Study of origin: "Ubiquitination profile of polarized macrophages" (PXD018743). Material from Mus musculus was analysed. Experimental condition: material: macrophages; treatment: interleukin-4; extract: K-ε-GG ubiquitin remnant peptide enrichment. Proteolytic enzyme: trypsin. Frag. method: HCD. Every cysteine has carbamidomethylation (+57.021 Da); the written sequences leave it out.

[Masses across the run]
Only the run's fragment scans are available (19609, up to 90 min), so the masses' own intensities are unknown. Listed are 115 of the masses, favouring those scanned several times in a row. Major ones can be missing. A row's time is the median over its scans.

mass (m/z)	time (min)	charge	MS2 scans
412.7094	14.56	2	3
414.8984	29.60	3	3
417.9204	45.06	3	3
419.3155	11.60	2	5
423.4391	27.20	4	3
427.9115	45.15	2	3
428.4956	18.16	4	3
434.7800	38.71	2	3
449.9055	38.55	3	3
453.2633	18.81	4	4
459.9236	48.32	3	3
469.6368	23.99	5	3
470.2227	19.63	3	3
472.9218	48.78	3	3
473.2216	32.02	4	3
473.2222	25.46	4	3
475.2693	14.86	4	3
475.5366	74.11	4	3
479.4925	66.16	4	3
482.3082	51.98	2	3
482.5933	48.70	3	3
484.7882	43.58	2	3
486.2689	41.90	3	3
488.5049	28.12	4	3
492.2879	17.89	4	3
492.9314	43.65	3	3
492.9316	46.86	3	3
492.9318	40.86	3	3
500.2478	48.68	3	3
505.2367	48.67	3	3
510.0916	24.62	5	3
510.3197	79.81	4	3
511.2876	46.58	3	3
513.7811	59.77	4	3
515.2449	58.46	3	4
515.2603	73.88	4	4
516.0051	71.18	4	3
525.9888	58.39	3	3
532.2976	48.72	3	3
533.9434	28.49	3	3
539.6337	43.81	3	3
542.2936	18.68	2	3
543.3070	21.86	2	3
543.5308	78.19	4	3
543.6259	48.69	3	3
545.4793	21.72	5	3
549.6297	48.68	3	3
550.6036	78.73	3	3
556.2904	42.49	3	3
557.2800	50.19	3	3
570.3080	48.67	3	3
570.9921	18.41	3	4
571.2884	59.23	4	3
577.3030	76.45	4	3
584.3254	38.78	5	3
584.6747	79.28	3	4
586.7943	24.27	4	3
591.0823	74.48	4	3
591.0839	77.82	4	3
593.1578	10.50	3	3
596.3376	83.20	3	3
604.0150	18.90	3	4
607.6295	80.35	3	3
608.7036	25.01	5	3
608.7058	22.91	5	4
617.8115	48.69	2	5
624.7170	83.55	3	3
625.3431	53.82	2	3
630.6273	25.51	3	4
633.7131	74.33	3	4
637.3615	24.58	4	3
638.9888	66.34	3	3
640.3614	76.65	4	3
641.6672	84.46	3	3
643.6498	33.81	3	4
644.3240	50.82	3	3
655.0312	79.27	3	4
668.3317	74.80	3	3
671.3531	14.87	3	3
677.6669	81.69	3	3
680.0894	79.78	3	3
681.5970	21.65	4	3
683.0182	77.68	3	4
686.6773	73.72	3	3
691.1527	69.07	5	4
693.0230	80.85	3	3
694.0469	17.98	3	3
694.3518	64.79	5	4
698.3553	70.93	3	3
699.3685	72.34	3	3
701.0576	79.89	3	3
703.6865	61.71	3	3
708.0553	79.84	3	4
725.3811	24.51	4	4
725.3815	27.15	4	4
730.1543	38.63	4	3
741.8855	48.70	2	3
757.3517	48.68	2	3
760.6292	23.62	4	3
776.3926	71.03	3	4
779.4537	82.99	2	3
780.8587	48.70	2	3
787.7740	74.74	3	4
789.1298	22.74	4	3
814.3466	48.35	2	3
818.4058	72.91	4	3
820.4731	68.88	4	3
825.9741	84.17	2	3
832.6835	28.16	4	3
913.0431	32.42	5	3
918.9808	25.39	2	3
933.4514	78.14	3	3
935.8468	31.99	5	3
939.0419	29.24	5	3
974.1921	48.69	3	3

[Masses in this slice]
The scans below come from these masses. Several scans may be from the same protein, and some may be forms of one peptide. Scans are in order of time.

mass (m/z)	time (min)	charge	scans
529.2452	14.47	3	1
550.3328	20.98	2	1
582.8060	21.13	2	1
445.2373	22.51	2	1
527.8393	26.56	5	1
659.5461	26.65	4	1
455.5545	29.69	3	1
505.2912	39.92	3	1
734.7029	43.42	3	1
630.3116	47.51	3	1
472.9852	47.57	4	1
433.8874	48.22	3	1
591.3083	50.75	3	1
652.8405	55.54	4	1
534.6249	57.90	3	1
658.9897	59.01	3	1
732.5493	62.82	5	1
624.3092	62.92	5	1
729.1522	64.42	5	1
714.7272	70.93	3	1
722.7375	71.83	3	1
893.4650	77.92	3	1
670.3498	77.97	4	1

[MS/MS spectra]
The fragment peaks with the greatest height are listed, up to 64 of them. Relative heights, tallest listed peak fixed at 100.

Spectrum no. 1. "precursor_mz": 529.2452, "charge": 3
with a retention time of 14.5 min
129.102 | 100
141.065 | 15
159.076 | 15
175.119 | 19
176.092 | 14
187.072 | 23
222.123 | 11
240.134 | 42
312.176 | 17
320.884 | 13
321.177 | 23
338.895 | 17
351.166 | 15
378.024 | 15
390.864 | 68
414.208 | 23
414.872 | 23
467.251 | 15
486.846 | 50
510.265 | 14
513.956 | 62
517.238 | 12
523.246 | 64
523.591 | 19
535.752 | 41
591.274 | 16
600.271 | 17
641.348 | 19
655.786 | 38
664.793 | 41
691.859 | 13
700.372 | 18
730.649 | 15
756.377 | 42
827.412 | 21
Suggested sequence: EKEENEADSK[+114.0429]HR
Probability correct: 99%
Protein: DNA primase small subunit (Prim1, P20664)
Labelled peaks: internal-AD-CO (159.076), y1 (175.119), internal-AD (187.072), b2-H2O (240.134), y2 (312.176), y4 2+ (321.177), y6 2+ (414.208), precursor-H2O 3+ (523.246), y8 2+ (535.752), y9 2+ (600.271), y4 (641.348), y10-H2O 2+ (655.786), y10 2+ (664.793), y5 (756.377), y6 (827.412)

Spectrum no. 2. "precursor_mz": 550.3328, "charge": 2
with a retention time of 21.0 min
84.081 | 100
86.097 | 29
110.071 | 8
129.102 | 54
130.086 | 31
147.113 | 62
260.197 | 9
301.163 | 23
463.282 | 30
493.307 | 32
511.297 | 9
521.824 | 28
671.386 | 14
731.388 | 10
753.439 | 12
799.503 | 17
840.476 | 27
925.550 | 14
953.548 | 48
Suggested sequence: SGRPLK[+114.0429]SLK
Probability correct: 95%
Protein: DNA-directed RNA polymerase II subunit RPB1 (Polr2a, P08775)
Labelled peaks: immonium K-NH3 (84.081), immonium L/I (86.097), y1-H2O (129.102), y1-NH3 (130.086), y1 (147.113), y2 (260.197), b3 (301.163), b5 (511.297), b6 (753.439), y6 (799.503), b7 (840.476), b8 (953.548)

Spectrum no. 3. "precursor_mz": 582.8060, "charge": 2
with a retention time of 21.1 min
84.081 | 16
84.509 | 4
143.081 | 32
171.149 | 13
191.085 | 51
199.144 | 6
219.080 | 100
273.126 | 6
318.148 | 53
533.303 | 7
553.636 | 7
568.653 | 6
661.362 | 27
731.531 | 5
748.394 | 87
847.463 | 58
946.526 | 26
Suggested sequence: SMVVSGAK[+114.0429]GSK
Probability correct: 75%
Next best: SMVVSGAKGSK[+114.0429] (prob. 25%)
These differ only in where the modification sits.
Protein: DNA-directed RNA polymerase II subunit RPB1 (Polr2a, P08775)
Labelled peaks (best match): immonium K-NH3 (84.081), internal-VV-CO (171.149), a2 (191.085), internal-VV (199.144), b2 (219.080), b3 (318.148), y4 (533.303), y6 (661.362), y7 (748.394), y8 (847.463), y9 (946.526)

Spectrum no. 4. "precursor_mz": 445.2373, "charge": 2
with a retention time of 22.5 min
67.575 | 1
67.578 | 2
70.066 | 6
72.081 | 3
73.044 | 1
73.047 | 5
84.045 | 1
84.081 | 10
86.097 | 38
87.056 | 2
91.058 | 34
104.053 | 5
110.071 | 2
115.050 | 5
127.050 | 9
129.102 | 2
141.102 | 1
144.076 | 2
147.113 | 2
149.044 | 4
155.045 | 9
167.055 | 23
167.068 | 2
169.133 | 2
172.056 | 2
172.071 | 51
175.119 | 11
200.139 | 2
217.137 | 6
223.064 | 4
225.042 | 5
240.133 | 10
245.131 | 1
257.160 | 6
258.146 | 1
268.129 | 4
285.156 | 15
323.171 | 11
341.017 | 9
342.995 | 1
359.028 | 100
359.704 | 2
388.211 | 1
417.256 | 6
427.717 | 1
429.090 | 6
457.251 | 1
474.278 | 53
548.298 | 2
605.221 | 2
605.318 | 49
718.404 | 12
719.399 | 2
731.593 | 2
Suggested sequence: GNLMGK[+114.0429]R
Probability correct: 99%
Protein: DNA-directed RNA polymerase II subunit RPB1 (Polr2a, P08775)
Labelled peaks: immonium L/I (86.097), immonium N (87.056), immonium M (104.053), a2 (144.076), b2-NH3 (155.045), b2 (172.071), y1 (175.119), internal-LM-CO (217.137), internal-LM (245.131), a3 (257.160), b3-NH3 (268.129), b3 (285.156), y5 2+ (359.704), y2 (417.256), y3-NH3 (457.251), y3 (474.278), y4 (605.318), y5 (718.404)

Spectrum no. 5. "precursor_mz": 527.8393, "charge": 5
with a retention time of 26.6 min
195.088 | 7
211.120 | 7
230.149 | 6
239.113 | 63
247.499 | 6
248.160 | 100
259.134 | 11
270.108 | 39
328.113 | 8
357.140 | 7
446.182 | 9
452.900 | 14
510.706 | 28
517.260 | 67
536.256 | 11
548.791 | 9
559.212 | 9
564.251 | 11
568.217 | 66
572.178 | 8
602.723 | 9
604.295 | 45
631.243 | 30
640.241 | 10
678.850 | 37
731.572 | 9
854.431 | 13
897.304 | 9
Suggested sequence: THSTHPDDEDSGPYK[+114.0429]HISPGDTK
Probability correct: 99%
Protein: DNA-directed RNA polymerase II subunit RPB1 (Polr2a, P08775)
Labelled peaks: a2 (211.120), y2-H2O (230.149), b2 (239.113), y2 (248.160), y5 2+ (259.134), internal-PGD (270.108), internal-PDD (328.113), internal-DSGP (357.140), b8 2+ (446.182), y11 3+ (452.900), b9 2+ (510.706), y5 (517.260), a5 (536.256), y9 2+ (548.791), b10-H2O 2+ (559.212), b5 (564.251), b10 2+ (568.217), b11-H2O 2+ (602.723), y6 (604.295), b12-H2O 2+ (631.243), b12 2+ (640.241), y11 2+ (678.850), y8 (854.431)

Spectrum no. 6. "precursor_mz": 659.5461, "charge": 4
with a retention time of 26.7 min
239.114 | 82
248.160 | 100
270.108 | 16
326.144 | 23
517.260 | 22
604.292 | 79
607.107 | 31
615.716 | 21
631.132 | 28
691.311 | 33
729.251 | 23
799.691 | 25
The same neutral mass as scan 5, in a different charge state and at about the same time. The peaks in common include that scan's b2, y2, y5 and y6.
Suggested sequence: THSTHPDDEDSGPYK[+114.0429]HISPGDTK
Probability correct: 90%
Protein: DNA-directed RNA polymerase II subunit RPB1 (Polr2a, P08775)
Labelled peaks: b2 (239.114), y2 (248.160), internal-PGD (270.108), b3 (326.144), y5 (517.260), y6 (604.292), y18 3+ (691.311), y21 3+ (799.691)

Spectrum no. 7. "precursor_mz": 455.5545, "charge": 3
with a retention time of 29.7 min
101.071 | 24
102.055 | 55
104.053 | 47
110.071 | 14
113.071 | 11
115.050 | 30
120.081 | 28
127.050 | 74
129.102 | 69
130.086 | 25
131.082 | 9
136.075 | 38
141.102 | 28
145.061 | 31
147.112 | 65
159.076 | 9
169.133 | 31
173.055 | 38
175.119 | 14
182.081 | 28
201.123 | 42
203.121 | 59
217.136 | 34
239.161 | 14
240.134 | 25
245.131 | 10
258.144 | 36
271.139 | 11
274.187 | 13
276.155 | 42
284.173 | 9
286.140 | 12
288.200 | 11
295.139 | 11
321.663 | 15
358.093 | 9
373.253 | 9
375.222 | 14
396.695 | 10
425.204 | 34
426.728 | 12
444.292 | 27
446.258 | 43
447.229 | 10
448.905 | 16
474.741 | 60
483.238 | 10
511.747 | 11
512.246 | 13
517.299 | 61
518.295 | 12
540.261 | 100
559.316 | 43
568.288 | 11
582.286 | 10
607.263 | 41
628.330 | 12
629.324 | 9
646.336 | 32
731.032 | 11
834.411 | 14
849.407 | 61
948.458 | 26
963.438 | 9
Suggested sequence: GDIMVK[+114.0429]CYHK
Probability correct: 99%
Protein: Tensin-3 (Tns3, Q5SSZ5)
Labelled peaks: immonium M (104.053), immonium H (110.071), y1-H2O (129.102), y1-NH3 (130.086), immonium Y (136.075), a2 (145.061), y1 (147.112), b2 (173.055), a3 (258.144), y2 (284.173), b3 (286.140), y5 2+ (425.204), y3 (447.229), y6 2+ (474.741), y7 2+ (540.261), y4 (607.263), y5 (849.407), y6 (948.458)

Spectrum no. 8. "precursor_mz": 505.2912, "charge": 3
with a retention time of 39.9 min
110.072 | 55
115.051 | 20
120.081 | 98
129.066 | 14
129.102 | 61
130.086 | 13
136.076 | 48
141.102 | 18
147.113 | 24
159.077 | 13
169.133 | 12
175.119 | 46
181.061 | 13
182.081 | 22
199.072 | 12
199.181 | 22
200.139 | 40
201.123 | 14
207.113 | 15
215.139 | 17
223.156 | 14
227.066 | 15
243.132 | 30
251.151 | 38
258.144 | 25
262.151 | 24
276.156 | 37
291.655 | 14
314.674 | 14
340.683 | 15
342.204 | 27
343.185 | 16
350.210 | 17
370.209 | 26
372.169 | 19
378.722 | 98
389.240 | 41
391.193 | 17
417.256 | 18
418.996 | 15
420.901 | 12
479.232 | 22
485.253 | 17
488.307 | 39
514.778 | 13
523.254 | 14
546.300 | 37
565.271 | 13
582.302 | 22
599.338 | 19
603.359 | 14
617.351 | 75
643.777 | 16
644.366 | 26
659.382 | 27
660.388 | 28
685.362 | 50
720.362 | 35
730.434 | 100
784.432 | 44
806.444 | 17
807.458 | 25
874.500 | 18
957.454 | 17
Suggested sequence: KAK[+114.0429]QDVIEVIEK
Probability correct: 70%
Next best: K[+114.0429]AKQDVIEVIEK (prob. 30%)
These differ only in where the modification sits.
Protein: DNA-directed RNA polymerase II subunit RPB1 (Polr2a, P08775)
Labelled peaks (best match): y1-H2O (129.102), y1-NH3 (130.086), y1 (147.113), b2 (200.139), y2-H2O (258.144), y2 (276.156), internal-VIE (342.204), b5 2+ (343.185), y3 (389.240), y4 (488.307), y5-H2O (599.338), y5 (617.351), b5 (685.362), y6 (730.434), b6 (784.432)

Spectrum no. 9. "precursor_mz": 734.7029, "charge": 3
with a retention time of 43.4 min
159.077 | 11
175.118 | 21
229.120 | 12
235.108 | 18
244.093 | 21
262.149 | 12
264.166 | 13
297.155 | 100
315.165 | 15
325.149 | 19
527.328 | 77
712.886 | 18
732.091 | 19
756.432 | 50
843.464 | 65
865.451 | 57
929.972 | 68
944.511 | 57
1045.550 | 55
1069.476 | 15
Suggested sequence: EGGVESAFHK[+114.0429]TTSGATPAAIR as its M+1 isotope
Probability correct: 99%
Protein: Macrophage-capping protein (Capg, Q99LB4)
Labelled peaks: a2 (159.077), y1 (175.118), b3 (244.093), y5 2+ (264.166), b4-H2O (325.149), y5 (527.328), y13 2+ (712.886), y8 (756.432), y9 (843.464), y16 2+ (865.451), y17 2+ (929.972), y10 (944.511), y11 (1045.550)

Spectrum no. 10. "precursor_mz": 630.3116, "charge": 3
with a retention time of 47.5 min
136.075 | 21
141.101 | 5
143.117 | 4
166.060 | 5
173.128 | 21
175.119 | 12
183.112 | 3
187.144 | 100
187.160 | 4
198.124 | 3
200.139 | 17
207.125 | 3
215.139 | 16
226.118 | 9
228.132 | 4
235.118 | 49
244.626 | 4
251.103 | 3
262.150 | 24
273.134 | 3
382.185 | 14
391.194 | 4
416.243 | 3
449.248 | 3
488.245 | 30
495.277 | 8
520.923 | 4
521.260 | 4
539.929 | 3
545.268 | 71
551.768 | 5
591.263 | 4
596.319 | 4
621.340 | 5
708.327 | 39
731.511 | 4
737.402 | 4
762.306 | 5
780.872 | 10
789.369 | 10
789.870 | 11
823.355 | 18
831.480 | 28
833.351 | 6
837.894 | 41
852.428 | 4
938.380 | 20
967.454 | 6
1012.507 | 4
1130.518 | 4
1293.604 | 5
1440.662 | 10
Suggested sequence: TLPHFIK[+114.0429]DDYGPESR
Probability correct: 99%
Protein: DNA-directed RNA polymerase II subunit RPB1 (Polr2a, P08775)
Labelled peaks: immonium Y (136.075), y1 (175.119), a2 (187.144), internal-PH-CO (207.125), b2 (215.139), internal-PH (235.118), y4 2+ (244.626), y2 (262.150), y5 2+ (273.134), internal-PHF (382.185), y3 (391.194), b4 (449.248), y4 (488.245), y5 (545.268), b5 (596.319), y6 (708.327), internal-PHFIK[+114.0429] (737.402), y12 2+ (789.369), y12 2+ M+1 (789.870), y7 (823.355), y13 2+ (837.894), internal-PHFIK[+114.0429]D (852.428), y8 (938.380), y10 (1293.604), y11 (1440.662)

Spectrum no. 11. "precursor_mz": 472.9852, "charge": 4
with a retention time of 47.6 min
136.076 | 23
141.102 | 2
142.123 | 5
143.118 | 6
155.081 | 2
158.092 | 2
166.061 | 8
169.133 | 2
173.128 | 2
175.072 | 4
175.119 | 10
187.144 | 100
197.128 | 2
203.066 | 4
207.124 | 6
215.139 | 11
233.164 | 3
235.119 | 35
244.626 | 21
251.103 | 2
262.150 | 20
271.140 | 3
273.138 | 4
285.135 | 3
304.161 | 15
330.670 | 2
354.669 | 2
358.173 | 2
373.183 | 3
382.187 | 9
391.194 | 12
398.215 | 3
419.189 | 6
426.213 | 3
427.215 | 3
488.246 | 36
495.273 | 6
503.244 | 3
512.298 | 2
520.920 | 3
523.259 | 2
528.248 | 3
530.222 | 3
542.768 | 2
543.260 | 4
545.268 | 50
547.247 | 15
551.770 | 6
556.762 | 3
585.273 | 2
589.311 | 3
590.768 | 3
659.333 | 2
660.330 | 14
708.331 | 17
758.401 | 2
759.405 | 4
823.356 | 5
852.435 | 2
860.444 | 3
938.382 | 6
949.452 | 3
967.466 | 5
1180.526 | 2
The same neutral mass as scan 10, in a different charge state and at about the same time. Shared peaks include scan 10's y3, y4, y4 2+, y5, y5 2+, y6, y7 and y8.
Suggested sequence: TLPHFIK[+114.0429]DDYGPESR
Probability correct: 99%
Protein: DNA-directed RNA polymerase II subunit RPB1 (Polr2a, P08775)
Labelled peaks: immonium Y (136.076), internal-GP (155.081), y1-NH3 (158.092), y1 (175.119), a2 (187.144), b2-H2O (197.128), internal-PH-CO (207.124), b2 (215.139), internal-PH (235.119), y4 2+ (244.626), y2 (262.150), y5 2+ (273.138), internal-HF (285.135), y6 2+ (354.669), internal-K[+114.0429]D (358.173), y3-H2O (373.183), internal-PHF (382.187), y3 (391.194), y4 (488.246), internal-LPHF (495.273), b13 3+ (543.260), y5 (545.268), y9 2+ (590.768), y6 (708.331), y7 (823.356), internal-PHFIK[+114.0429]D (852.435), y8 (938.382), y9 (1180.526)

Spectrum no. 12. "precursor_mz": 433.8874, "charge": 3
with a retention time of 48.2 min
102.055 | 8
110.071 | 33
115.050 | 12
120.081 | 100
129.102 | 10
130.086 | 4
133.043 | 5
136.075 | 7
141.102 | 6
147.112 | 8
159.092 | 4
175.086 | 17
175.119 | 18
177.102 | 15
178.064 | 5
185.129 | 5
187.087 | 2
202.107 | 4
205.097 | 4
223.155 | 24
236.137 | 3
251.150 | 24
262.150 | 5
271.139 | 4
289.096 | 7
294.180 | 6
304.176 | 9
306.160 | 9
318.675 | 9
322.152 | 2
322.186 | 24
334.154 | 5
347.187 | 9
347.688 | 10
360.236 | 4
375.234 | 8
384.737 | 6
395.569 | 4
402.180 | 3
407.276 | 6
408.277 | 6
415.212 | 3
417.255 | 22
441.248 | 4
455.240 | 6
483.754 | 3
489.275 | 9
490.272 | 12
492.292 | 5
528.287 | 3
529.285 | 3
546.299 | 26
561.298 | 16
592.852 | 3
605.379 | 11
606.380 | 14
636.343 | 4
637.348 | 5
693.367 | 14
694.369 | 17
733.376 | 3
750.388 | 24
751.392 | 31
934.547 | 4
Suggested sequence: FWYK[+114.0429]ADISR
Probability correct: 90%
Protein: Tensin-3 (Tns3, Q5SSZ5)
Labelled peaks: immonium F (120.081), immonium Y (136.075), immonium W (159.092), y1 (175.119), y2 (262.150), a2 (306.160), b2 (334.154), y3 (375.234), y7 2+ (483.754), y5 (561.298)

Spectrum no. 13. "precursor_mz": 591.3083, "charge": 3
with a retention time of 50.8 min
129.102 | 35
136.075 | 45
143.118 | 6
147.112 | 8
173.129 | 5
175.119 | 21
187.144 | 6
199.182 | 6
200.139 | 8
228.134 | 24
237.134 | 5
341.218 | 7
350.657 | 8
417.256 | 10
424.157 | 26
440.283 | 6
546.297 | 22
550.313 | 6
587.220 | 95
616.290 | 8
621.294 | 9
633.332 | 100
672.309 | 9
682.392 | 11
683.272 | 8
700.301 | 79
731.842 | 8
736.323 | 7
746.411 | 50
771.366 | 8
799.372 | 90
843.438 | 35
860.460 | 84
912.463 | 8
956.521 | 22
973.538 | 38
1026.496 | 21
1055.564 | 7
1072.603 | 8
Suggested sequence: HGDNYLVLNLSEK[+114.0429]R
Probability correct: 99%
Protein: Tensin-3 (Tns3, Q5SSZ5)
Labelled peaks: immonium Y (136.075), y1 (175.119), internal-LN-CO (200.139), internal-LN (228.134), internal-LNL (341.218), b6 2+ (350.657), y2 (417.256), b4 (424.157), internal-LVLN (440.283), y3 (546.297), b5 (587.220), y4 (633.332), a6 (672.309), b6-NH3 (683.272), b6 (700.301), y5 (746.411), b7 (799.372), y6-NH3 (843.438), y6 (860.460), b8 (912.463), y7-NH3 (956.521), y7 (973.538), b9 (1026.496), y8-NH3 (1055.564), y8 (1072.603)

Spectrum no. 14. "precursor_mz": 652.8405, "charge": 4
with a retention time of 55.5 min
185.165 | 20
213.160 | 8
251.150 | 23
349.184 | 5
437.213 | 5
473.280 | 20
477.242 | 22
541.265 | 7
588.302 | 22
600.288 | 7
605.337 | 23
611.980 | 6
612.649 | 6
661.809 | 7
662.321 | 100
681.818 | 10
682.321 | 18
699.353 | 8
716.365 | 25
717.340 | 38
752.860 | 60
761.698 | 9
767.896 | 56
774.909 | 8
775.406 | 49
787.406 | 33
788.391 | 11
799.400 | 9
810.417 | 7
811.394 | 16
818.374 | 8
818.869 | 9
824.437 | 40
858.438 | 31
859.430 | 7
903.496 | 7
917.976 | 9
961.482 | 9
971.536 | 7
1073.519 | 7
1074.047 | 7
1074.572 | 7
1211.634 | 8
Suggested sequence: LVLHNGPEEASHLHLWIGQQSSR
Probability correct: 99%
Protein: Macrophage-capping protein (Capg, Q99LB4)
Labelled peaks: a2 (185.165), b2 (213.160), internal-LH (251.150), y3 (349.184), y4 (477.242), b16 3+ (611.980), y6 (662.321), b13 2+ (699.353), y20 3+ (761.698), b14 2+ (767.896), y13 2+ (774.909), y7 (775.406), y21 3+ (799.400), y14 2+ (810.417), b15 2+ (824.437), y8 (961.482), y19 2+ (1073.519), y9 (1074.572), y10 (1211.634)

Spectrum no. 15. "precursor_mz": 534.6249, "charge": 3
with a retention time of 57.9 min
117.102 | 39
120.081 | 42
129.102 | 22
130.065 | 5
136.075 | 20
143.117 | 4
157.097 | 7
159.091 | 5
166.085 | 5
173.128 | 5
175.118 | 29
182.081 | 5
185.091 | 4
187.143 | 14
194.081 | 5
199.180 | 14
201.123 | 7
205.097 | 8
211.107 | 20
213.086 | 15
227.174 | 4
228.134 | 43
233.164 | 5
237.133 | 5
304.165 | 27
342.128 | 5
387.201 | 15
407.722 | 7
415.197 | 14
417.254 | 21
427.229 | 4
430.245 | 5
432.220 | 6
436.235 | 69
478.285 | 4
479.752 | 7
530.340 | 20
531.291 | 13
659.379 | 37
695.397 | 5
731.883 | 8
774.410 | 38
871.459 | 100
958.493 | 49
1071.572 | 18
Suggested sequence: VQFGVLSPDELK[+114.0429]R
Probability correct: 99%
Protein: DNA-directed RNA polymerase II subunit RPB1 (Polr2a, P08775)
Labelled peaks: immonium F (120.081), internal-GV-CO (129.102), internal-GV (157.097), internal-LS-CO (173.128), y1 (175.118), internal-SP (185.091), internal-LS (201.123), internal-FG (205.097), b2-NH3 (211.107), internal-PD (213.086), b2 (228.134), internal-FGV (304.165), internal-PDE (342.128), b4-NH3 (415.197), y2 (417.254), y6-H2O 2+ (427.229), b4 (432.220), y6 2+ (436.235), y7 2+ (479.752), y3 (530.340), b5 (531.291), y4 (659.379), y5 (774.410), y6 (871.459), y7 (958.493), y8 (1071.572)

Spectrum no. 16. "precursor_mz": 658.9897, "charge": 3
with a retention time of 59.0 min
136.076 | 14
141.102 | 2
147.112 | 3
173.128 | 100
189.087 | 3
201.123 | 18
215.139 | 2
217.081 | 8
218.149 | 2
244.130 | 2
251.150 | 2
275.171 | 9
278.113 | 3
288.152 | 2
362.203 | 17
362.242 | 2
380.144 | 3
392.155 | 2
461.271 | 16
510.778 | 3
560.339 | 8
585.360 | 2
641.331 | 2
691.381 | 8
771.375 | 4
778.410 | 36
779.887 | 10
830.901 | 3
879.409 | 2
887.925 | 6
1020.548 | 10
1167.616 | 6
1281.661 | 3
Suggested sequence: SLSEYNNFK[+114.0429]SMVVSGAK
Probability correct: 99%
Protein: DNA-directed RNA polymerase II subunit RPB1 (Polr2a, P08775)
Labelled peaks: immonium Y (136.076), y1 (147.112), a2 (173.128), internal-SE-CO (189.087), b2 (201.123), internal-SE (217.081), y2 (218.149), internal-VSG (244.130), y3 (275.171), internal-YN (278.113), b3 (288.152), y4 (362.203), internal-SEY (380.144), internal-YNN (392.155), y5 (461.271), y9 2+ (510.778), y6 (560.339), y11 2+ (641.331), y7 (691.381), y13-NH3 2+ (771.375), y8 (778.410), y13 2+ (779.887), b15 2+ (879.409), y15 2+ (887.925), y9 (1020.548), y10 (1167.616), y11 (1281.661)

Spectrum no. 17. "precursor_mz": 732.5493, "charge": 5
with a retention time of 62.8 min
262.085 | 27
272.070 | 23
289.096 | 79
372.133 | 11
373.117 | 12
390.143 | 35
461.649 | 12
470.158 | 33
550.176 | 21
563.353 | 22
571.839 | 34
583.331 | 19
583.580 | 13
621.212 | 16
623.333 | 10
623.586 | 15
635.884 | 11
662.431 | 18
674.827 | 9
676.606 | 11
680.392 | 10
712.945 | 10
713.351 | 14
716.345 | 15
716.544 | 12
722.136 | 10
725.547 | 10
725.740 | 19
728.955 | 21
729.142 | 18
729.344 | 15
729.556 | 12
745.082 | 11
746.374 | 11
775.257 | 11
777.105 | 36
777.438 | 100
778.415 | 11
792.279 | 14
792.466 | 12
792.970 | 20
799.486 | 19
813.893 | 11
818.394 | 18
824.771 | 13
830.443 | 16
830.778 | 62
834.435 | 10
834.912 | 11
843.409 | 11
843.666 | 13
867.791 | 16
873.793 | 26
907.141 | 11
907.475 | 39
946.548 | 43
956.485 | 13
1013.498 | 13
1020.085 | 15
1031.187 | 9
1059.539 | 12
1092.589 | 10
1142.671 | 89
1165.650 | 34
Suggested sequence: CQTCAGNM[+15.9949]TECPGHFGHIELAKPVFHVGFLVK as its M+1 isotope
Probability correct: 85%
Next best: CQTCAGNMTECP[+15.9949]GHFGHIELAKPVFHVGFLVK as its M+1 isotope (prob. 15%)
These differ only in where the modification sits.
Protein: DNA-directed RNA polymerase II subunit RPB1 (Polr2a, P08775)
Labelled peaks (best match): internal-TC (262.085), b2-NH3 (272.070), b2 (289.096), b3-H2O (372.133), b3-NH3 (373.117), b3 (390.143), b4 (550.176), y5 (563.353), y10 2+ (571.839), b5 (621.212), y11 2+ (635.884), y6 (662.431), y19 3+ (725.740), precursor-NH3 5+ (728.955), b7-NH3 (775.257), y21 3+ (777.105), y21 3+ M+1 (777.438), b7 (792.279), y14 2+ (792.466), y14 2+ M+1 (792.970), y7 (799.486), y22 3+ (830.443), y22 3+ M+1 (830.778), y24 3+ (907.141), y24 3+ M+1 (907.475), y8 (946.548), y10 (1142.671)

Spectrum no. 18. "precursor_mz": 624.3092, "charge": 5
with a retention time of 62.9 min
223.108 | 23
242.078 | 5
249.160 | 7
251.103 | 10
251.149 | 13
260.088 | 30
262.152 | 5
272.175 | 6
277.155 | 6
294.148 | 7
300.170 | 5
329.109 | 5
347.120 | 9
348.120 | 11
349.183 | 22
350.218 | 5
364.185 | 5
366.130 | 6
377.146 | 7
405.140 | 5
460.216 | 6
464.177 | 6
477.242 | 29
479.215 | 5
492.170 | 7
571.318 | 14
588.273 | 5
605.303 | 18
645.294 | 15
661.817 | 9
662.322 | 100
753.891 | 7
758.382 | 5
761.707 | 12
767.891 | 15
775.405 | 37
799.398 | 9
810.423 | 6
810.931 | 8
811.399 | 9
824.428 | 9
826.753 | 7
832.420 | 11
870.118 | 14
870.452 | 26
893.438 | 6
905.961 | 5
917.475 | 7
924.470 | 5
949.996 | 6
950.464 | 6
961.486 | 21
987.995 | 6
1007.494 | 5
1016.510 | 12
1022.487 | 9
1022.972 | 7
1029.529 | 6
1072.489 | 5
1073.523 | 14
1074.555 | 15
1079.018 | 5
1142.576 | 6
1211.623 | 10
Relative to scan 14, this peptide measures about 509.18 Da heavier. Shared peaks include scan 14's y6, y7, y8, y10, y14 2+, y19 2+, y20 3+ and y21 3+. Moved by the same mass, divided by the ion's charge: scan 14's b14 2+ to 1022.487 (b19 2+ here), b15 2+ to 1079.018 (b20 2+ here).
Suggested sequence: SGDSYLVLHNGPEEASHLHLWIGQQSSR
Probability correct: 99%
Protein: Macrophage-capping protein (Capg, Q99LB4)
Labelled peaks: internal-SY-CO (223.108), b3-H2O (242.078), internal-YL-CO (249.160), internal-SY (251.103), internal-LH (251.149), b3 (260.088), y2 (262.152), internal-LW-CO (272.175), internal-YL (277.155), y5-H2O 2+ (294.148), internal-LW (300.170), b4-H2O (329.109), b4 (347.120), internal-DSY-H2O (348.120), y3 (349.183), internal-VLH (350.218), internal-SYL (364.185), internal-DSY (366.130), y4-NH3 (460.216), y4 (477.242), internal-DSYL (479.215), b5-H2O (492.170), y5-NH3 (588.273), y5 (605.303), y6-NH3 (645.294), y6 (662.322), y7-NH3 (758.382), y20 3+ (761.707), y7 (775.405), y21 3+ (799.398), y14 2+ (810.423), y14 2+ M+1 (810.931), y22 3+ (832.420), y23 3+ (870.118), y23 3+ M+1 (870.452), y24 3+ (924.470), y8 (961.486), y17 2+ (987.995), y18-H2O 2+ (1007.494), y18 2+ (1016.510), b19 2+ (1022.487), y19 2+ (1073.523), b20 2+ (1079.018), y10 (1211.623)

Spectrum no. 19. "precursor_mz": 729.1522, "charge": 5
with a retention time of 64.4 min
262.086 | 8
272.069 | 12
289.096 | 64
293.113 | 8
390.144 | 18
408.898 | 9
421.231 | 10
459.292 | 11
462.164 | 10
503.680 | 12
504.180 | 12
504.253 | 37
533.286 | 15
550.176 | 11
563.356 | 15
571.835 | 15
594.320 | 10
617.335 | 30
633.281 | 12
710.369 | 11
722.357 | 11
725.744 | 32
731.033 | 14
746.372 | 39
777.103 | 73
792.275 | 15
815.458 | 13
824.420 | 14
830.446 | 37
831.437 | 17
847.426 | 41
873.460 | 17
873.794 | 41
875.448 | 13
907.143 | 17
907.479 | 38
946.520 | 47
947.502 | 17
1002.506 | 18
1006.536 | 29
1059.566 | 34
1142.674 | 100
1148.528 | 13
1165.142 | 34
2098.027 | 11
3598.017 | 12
Suggested sequence: CQTCAGNMTECPGHFGHIELAKPVFHVGFLVK
Probability correct: 90%
Protein: DNA-directed RNA polymerase II subunit RPB1 (Polr2a, P08775)
Labelled peaks: internal-TC (262.086), b2-NH3 (272.069), b2 (289.096), b3 (390.144), b4 (550.176), y5 (563.356), y10 2+ (571.835), y19 3+ (725.744), y21 3+ (777.103), b7 (792.275), y22 3+ (830.446), y23 3+ (873.460), y23 3+ M+1 (873.794), y24 3+ (907.143), y24 3+ M+1 (907.479), y10 (1142.674), y21 2+ (1165.142)

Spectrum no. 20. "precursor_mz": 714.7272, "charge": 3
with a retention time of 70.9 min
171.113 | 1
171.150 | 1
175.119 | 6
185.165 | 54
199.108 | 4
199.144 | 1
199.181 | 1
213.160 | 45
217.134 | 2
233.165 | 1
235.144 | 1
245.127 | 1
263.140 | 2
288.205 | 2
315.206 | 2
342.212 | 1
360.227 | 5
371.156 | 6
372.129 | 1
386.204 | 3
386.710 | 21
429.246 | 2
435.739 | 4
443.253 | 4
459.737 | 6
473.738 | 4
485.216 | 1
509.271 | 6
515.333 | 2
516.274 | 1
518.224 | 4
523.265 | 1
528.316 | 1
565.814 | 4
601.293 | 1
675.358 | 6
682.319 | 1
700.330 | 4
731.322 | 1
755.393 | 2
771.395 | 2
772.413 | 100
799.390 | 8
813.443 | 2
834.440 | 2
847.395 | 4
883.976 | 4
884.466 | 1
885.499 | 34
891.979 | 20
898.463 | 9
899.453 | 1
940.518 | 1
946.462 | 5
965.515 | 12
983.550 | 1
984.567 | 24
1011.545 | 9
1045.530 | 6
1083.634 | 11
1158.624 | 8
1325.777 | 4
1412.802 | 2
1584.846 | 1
Suggested sequence: VIFPTGDSK[+114.0429]VVLPCNLLR
Probability correct: 99%
Protein: DNA-directed RNA polymerase II subunit RPB1 (Polr2a, P08775)
Labelled peaks: internal-PT-CO (171.113), internal-VV-CO (171.150), y1 (175.119), a2 (185.165), internal-PT (199.108), internal-VV (199.144), b2 (213.160), internal-FP-CO (217.134), internal-FP (245.127), y2 (288.205), internal-K[+114.0429]V (342.212), b3 (360.227), internal-PTGD (371.156), y6 2+ (386.710), internal-SK[+114.0429]V (429.246), y7 2+ (443.253), internal-LPCN (485.216), y4 (515.333), internal-SK[+114.0429]VV (528.316), y5 (675.358), internal-PTGDSK[+114.0429] (700.330), y6-NH3 (755.393), y6 (772.413), y7 (885.499), y15 2+ (891.979), y16 2+ (965.515), y8 (984.567), y9 (1083.634), b10 (1158.624), y10 (1325.777), y11 (1412.802), y13 (1584.846)

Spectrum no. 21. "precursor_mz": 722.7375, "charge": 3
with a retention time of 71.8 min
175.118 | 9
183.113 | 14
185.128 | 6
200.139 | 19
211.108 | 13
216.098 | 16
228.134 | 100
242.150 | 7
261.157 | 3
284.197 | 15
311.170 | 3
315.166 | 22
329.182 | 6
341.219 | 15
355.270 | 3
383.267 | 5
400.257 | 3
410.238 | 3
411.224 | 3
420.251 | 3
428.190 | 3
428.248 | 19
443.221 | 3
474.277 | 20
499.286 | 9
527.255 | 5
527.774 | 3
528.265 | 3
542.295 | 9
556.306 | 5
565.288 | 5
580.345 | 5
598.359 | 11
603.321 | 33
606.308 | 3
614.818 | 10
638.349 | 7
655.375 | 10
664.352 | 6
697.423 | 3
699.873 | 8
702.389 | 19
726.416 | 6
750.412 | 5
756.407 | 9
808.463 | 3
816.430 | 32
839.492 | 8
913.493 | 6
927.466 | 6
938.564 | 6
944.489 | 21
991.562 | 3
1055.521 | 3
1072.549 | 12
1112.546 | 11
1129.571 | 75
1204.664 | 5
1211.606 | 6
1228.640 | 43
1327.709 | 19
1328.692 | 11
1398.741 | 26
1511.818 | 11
Suggested sequence: INISQVIAVVGQQNVEGK[+114.0429]R
Probability correct: 99%
Protein: DNA-directed RNA polymerase II subunit RPB1 (Polr2a, P08775)
Labelled peaks: y1 (175.118), internal-IA (185.128), a2 (200.139), b2-NH3 (211.108), internal-SQ (216.098), b2 (228.134), internal-VIA (284.197), internal-ISQ-H2O (311.170), internal-NIS (315.166), internal-ISQ (329.182), b3 (341.219), internal-VIAV (383.267), a4 (400.257), b4-H2O (410.238), b4-NH3 (411.224), internal-GQQN (428.190), b4 (428.248), internal-NISQ (443.221), y3 (474.277), y8-H2O 2+ (527.774), y8-NH3 2+ (528.265), b5 (556.306), y9 2+ (565.288), y4 (603.321), y10-NH3 2+ (606.308), y10 2+ (614.818), b6-NH3 (638.349), b6 (655.375), y11 2+ (664.352), y12 2+ (699.873), y5 (702.389), y13 2+ (756.407), y6 (816.430), b8 (839.492), y16 2+ (913.493), y7-NH3 (927.466), b9 (938.564), y7 (944.489), y8-NH3 (1055.521), y8 (1072.549), y9-NH3 (1112.546), y9 (1129.571), y10-NH3 (1211.606), y10 (1228.640), y11 (1327.709), y12 (1398.741), y13 (1511.818)

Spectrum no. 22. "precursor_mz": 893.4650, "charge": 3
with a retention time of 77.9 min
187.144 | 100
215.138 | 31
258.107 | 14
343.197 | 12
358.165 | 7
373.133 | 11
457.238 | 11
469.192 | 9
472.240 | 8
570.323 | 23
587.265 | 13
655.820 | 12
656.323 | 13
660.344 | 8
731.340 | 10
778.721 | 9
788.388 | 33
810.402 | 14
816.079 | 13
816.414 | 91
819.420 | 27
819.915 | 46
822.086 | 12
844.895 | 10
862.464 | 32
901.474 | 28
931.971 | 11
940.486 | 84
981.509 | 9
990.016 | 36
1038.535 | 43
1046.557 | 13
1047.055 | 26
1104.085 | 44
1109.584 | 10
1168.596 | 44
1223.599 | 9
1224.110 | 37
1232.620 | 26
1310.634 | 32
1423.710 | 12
Suggested sequence: TLQEDLVK[+114.0429]DVLSNAHIQNELER
Probability correct: 99%
Protein: DNA-directed RNA polymerase II subunit RPB1 (Polr2a, P08775)
Labelled peaks: a2 (187.144), b2 (215.138), internal-QE (258.107), b3 (343.197), internal-QED (373.133), internal-VK[+114.0429]D (457.238), b4 (472.240), internal-DLVK[+114.0429] (570.323), b5 (587.265), y11 2+ (655.820), y11 2+ M+1 (656.323), y6 (788.388), y14-H2O 2+ (810.402), y14 2+ (819.420), y14 2+ M+1 (819.915), y20 3+ (822.086), y7 (901.474), y15-NH3 2+ (931.971), y15 2+ (940.486), y16-NH3 2+ (981.509), y16 2+ (990.016), y8 (1038.535), y17 2+ (1046.557), y17 2+ M+1 (1047.055), y18 2+ (1104.085), y9 (1109.584), y19 2+ (1168.596), y10 (1223.599), y20-NH3 2+ (1224.110), y20 2+ (1232.620), y11 (1310.634), y12 (1423.710)

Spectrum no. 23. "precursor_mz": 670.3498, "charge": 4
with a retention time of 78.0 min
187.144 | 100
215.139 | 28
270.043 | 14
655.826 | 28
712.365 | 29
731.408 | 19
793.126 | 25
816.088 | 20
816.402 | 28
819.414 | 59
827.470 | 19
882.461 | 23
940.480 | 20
The same neutral mass as scan 22, at another charge and at about the same time. Recurring here: scan 22's b2, y11 2+, y14 2+ and y15 2+.
Suggested sequence: TLQEDLVK[+114.0429]DVLSNAHIQNELER
Probability correct: 60%
Next best: other (prob. 40%)
Protein: DNA-directed RNA polymerase II subunit RPB1 (Polr2a, P08775), if the peptide is right
Labelled peaks: a2 (187.144), b2 (215.139), y11 2+ (655.826), y12 2+ (712.365), y14 2+ (819.414), y15 2+ (940.480)

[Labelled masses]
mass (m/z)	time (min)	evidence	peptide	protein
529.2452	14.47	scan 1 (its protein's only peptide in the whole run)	EKEENEADSK[+114.0429]HR	Prim1 (rests on one peptide)
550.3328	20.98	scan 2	SGRPLK[+114.0429]SLK	Polr2a
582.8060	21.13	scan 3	SMVVSGAK[+114.0429]GSK (site uncertain)	Polr2a
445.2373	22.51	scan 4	GNLMGK[+114.0429]R	Polr2a
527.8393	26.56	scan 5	THSTHPDDEDSGPYK[+114.0429]HISPGDTK	Polr2a
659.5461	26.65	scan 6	THSTHPDDEDSGPYK[+114.0429]HISPGDTK	Polr2a
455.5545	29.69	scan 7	GDIMVK[+114.0429]CYHK	Tns3
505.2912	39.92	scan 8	KAK[+114.0429]QDVIEVIEK (site uncertain)	Polr2a
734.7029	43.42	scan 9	EGGVESAFHK[+114.0429]TTSGATPAAIR as its M+1 isotope	Capg
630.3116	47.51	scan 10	TLPHFIK[+114.0429]DDYGPESR	Polr2a
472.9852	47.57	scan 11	TLPHFIK[+114.0429]DDYGPESR	Polr2a
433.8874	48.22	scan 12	FWYK[+114.0429]ADISR	Tns3
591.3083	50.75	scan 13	HGDNYLVLNLSEK[+114.0429]R	Tns3
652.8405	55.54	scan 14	LVLHNGPEEASHLHLWIGQQSSR	Capg
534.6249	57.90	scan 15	VQFGVLSPDELK[+114.0429]R	Polr2a
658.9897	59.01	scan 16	SLSEYNNFK[+114.0429]SMVVSGAK	Polr2a
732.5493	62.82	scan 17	CQTCAGNM[+15.9949]TECPGHFGHIELAKPVFHVGFLVK as its M+1 isotope (site uncertain)	Polr2a
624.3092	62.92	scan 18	SGDSYLVLHNGPEEASHLHLWIGQQSSR	Capg
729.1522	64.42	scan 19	CQTCAGNMTECPGHFGHIELAKPVFHVGFLVK	Polr2a
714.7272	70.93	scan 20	VIFPTGDSK[+114.0429]VVLPCNLLR	Polr2a
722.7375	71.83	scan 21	INISQVIAVVGQQNVEGK[+114.0429]R	Polr2a
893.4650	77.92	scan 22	TLQEDLVK[+114.0429]DVLSNAHIQNELER	Polr2a
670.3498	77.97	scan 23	TLQEDLVK[+114.0429]DVLSNAHIQNELER (uncertain)	Polr2a, if the peptide is right

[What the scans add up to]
- Scans 2, 3, 4, 5, 6, 8, 10, 11, 15, 16, 17, 19, 20, 21 and 22: 12 peptides of DNA-directed RNA polymerase II subunit RPB1 (Polr2a, P08775). These scans cover residues 21-33, 71-102, 332-340, 352-358, 605-627, 708-719, 759-797, 806-820, 933-954 and 968-985 of its 1970 residues. Scan 23 may belong here too.
- Scans 7, 12 and 13: 3 peptides of Tensin-3 (Tns3, Q5SSZ5). These scans cover residues 45-58, 238-247 and 1166-1174 of its 1440 residues.
- Scans 9, 14 and 18: 3 peptides of Macrophage-capping protein (Capg, Q99LB4). These scans cover residues 44-71 and 118-138 of its 349 residues.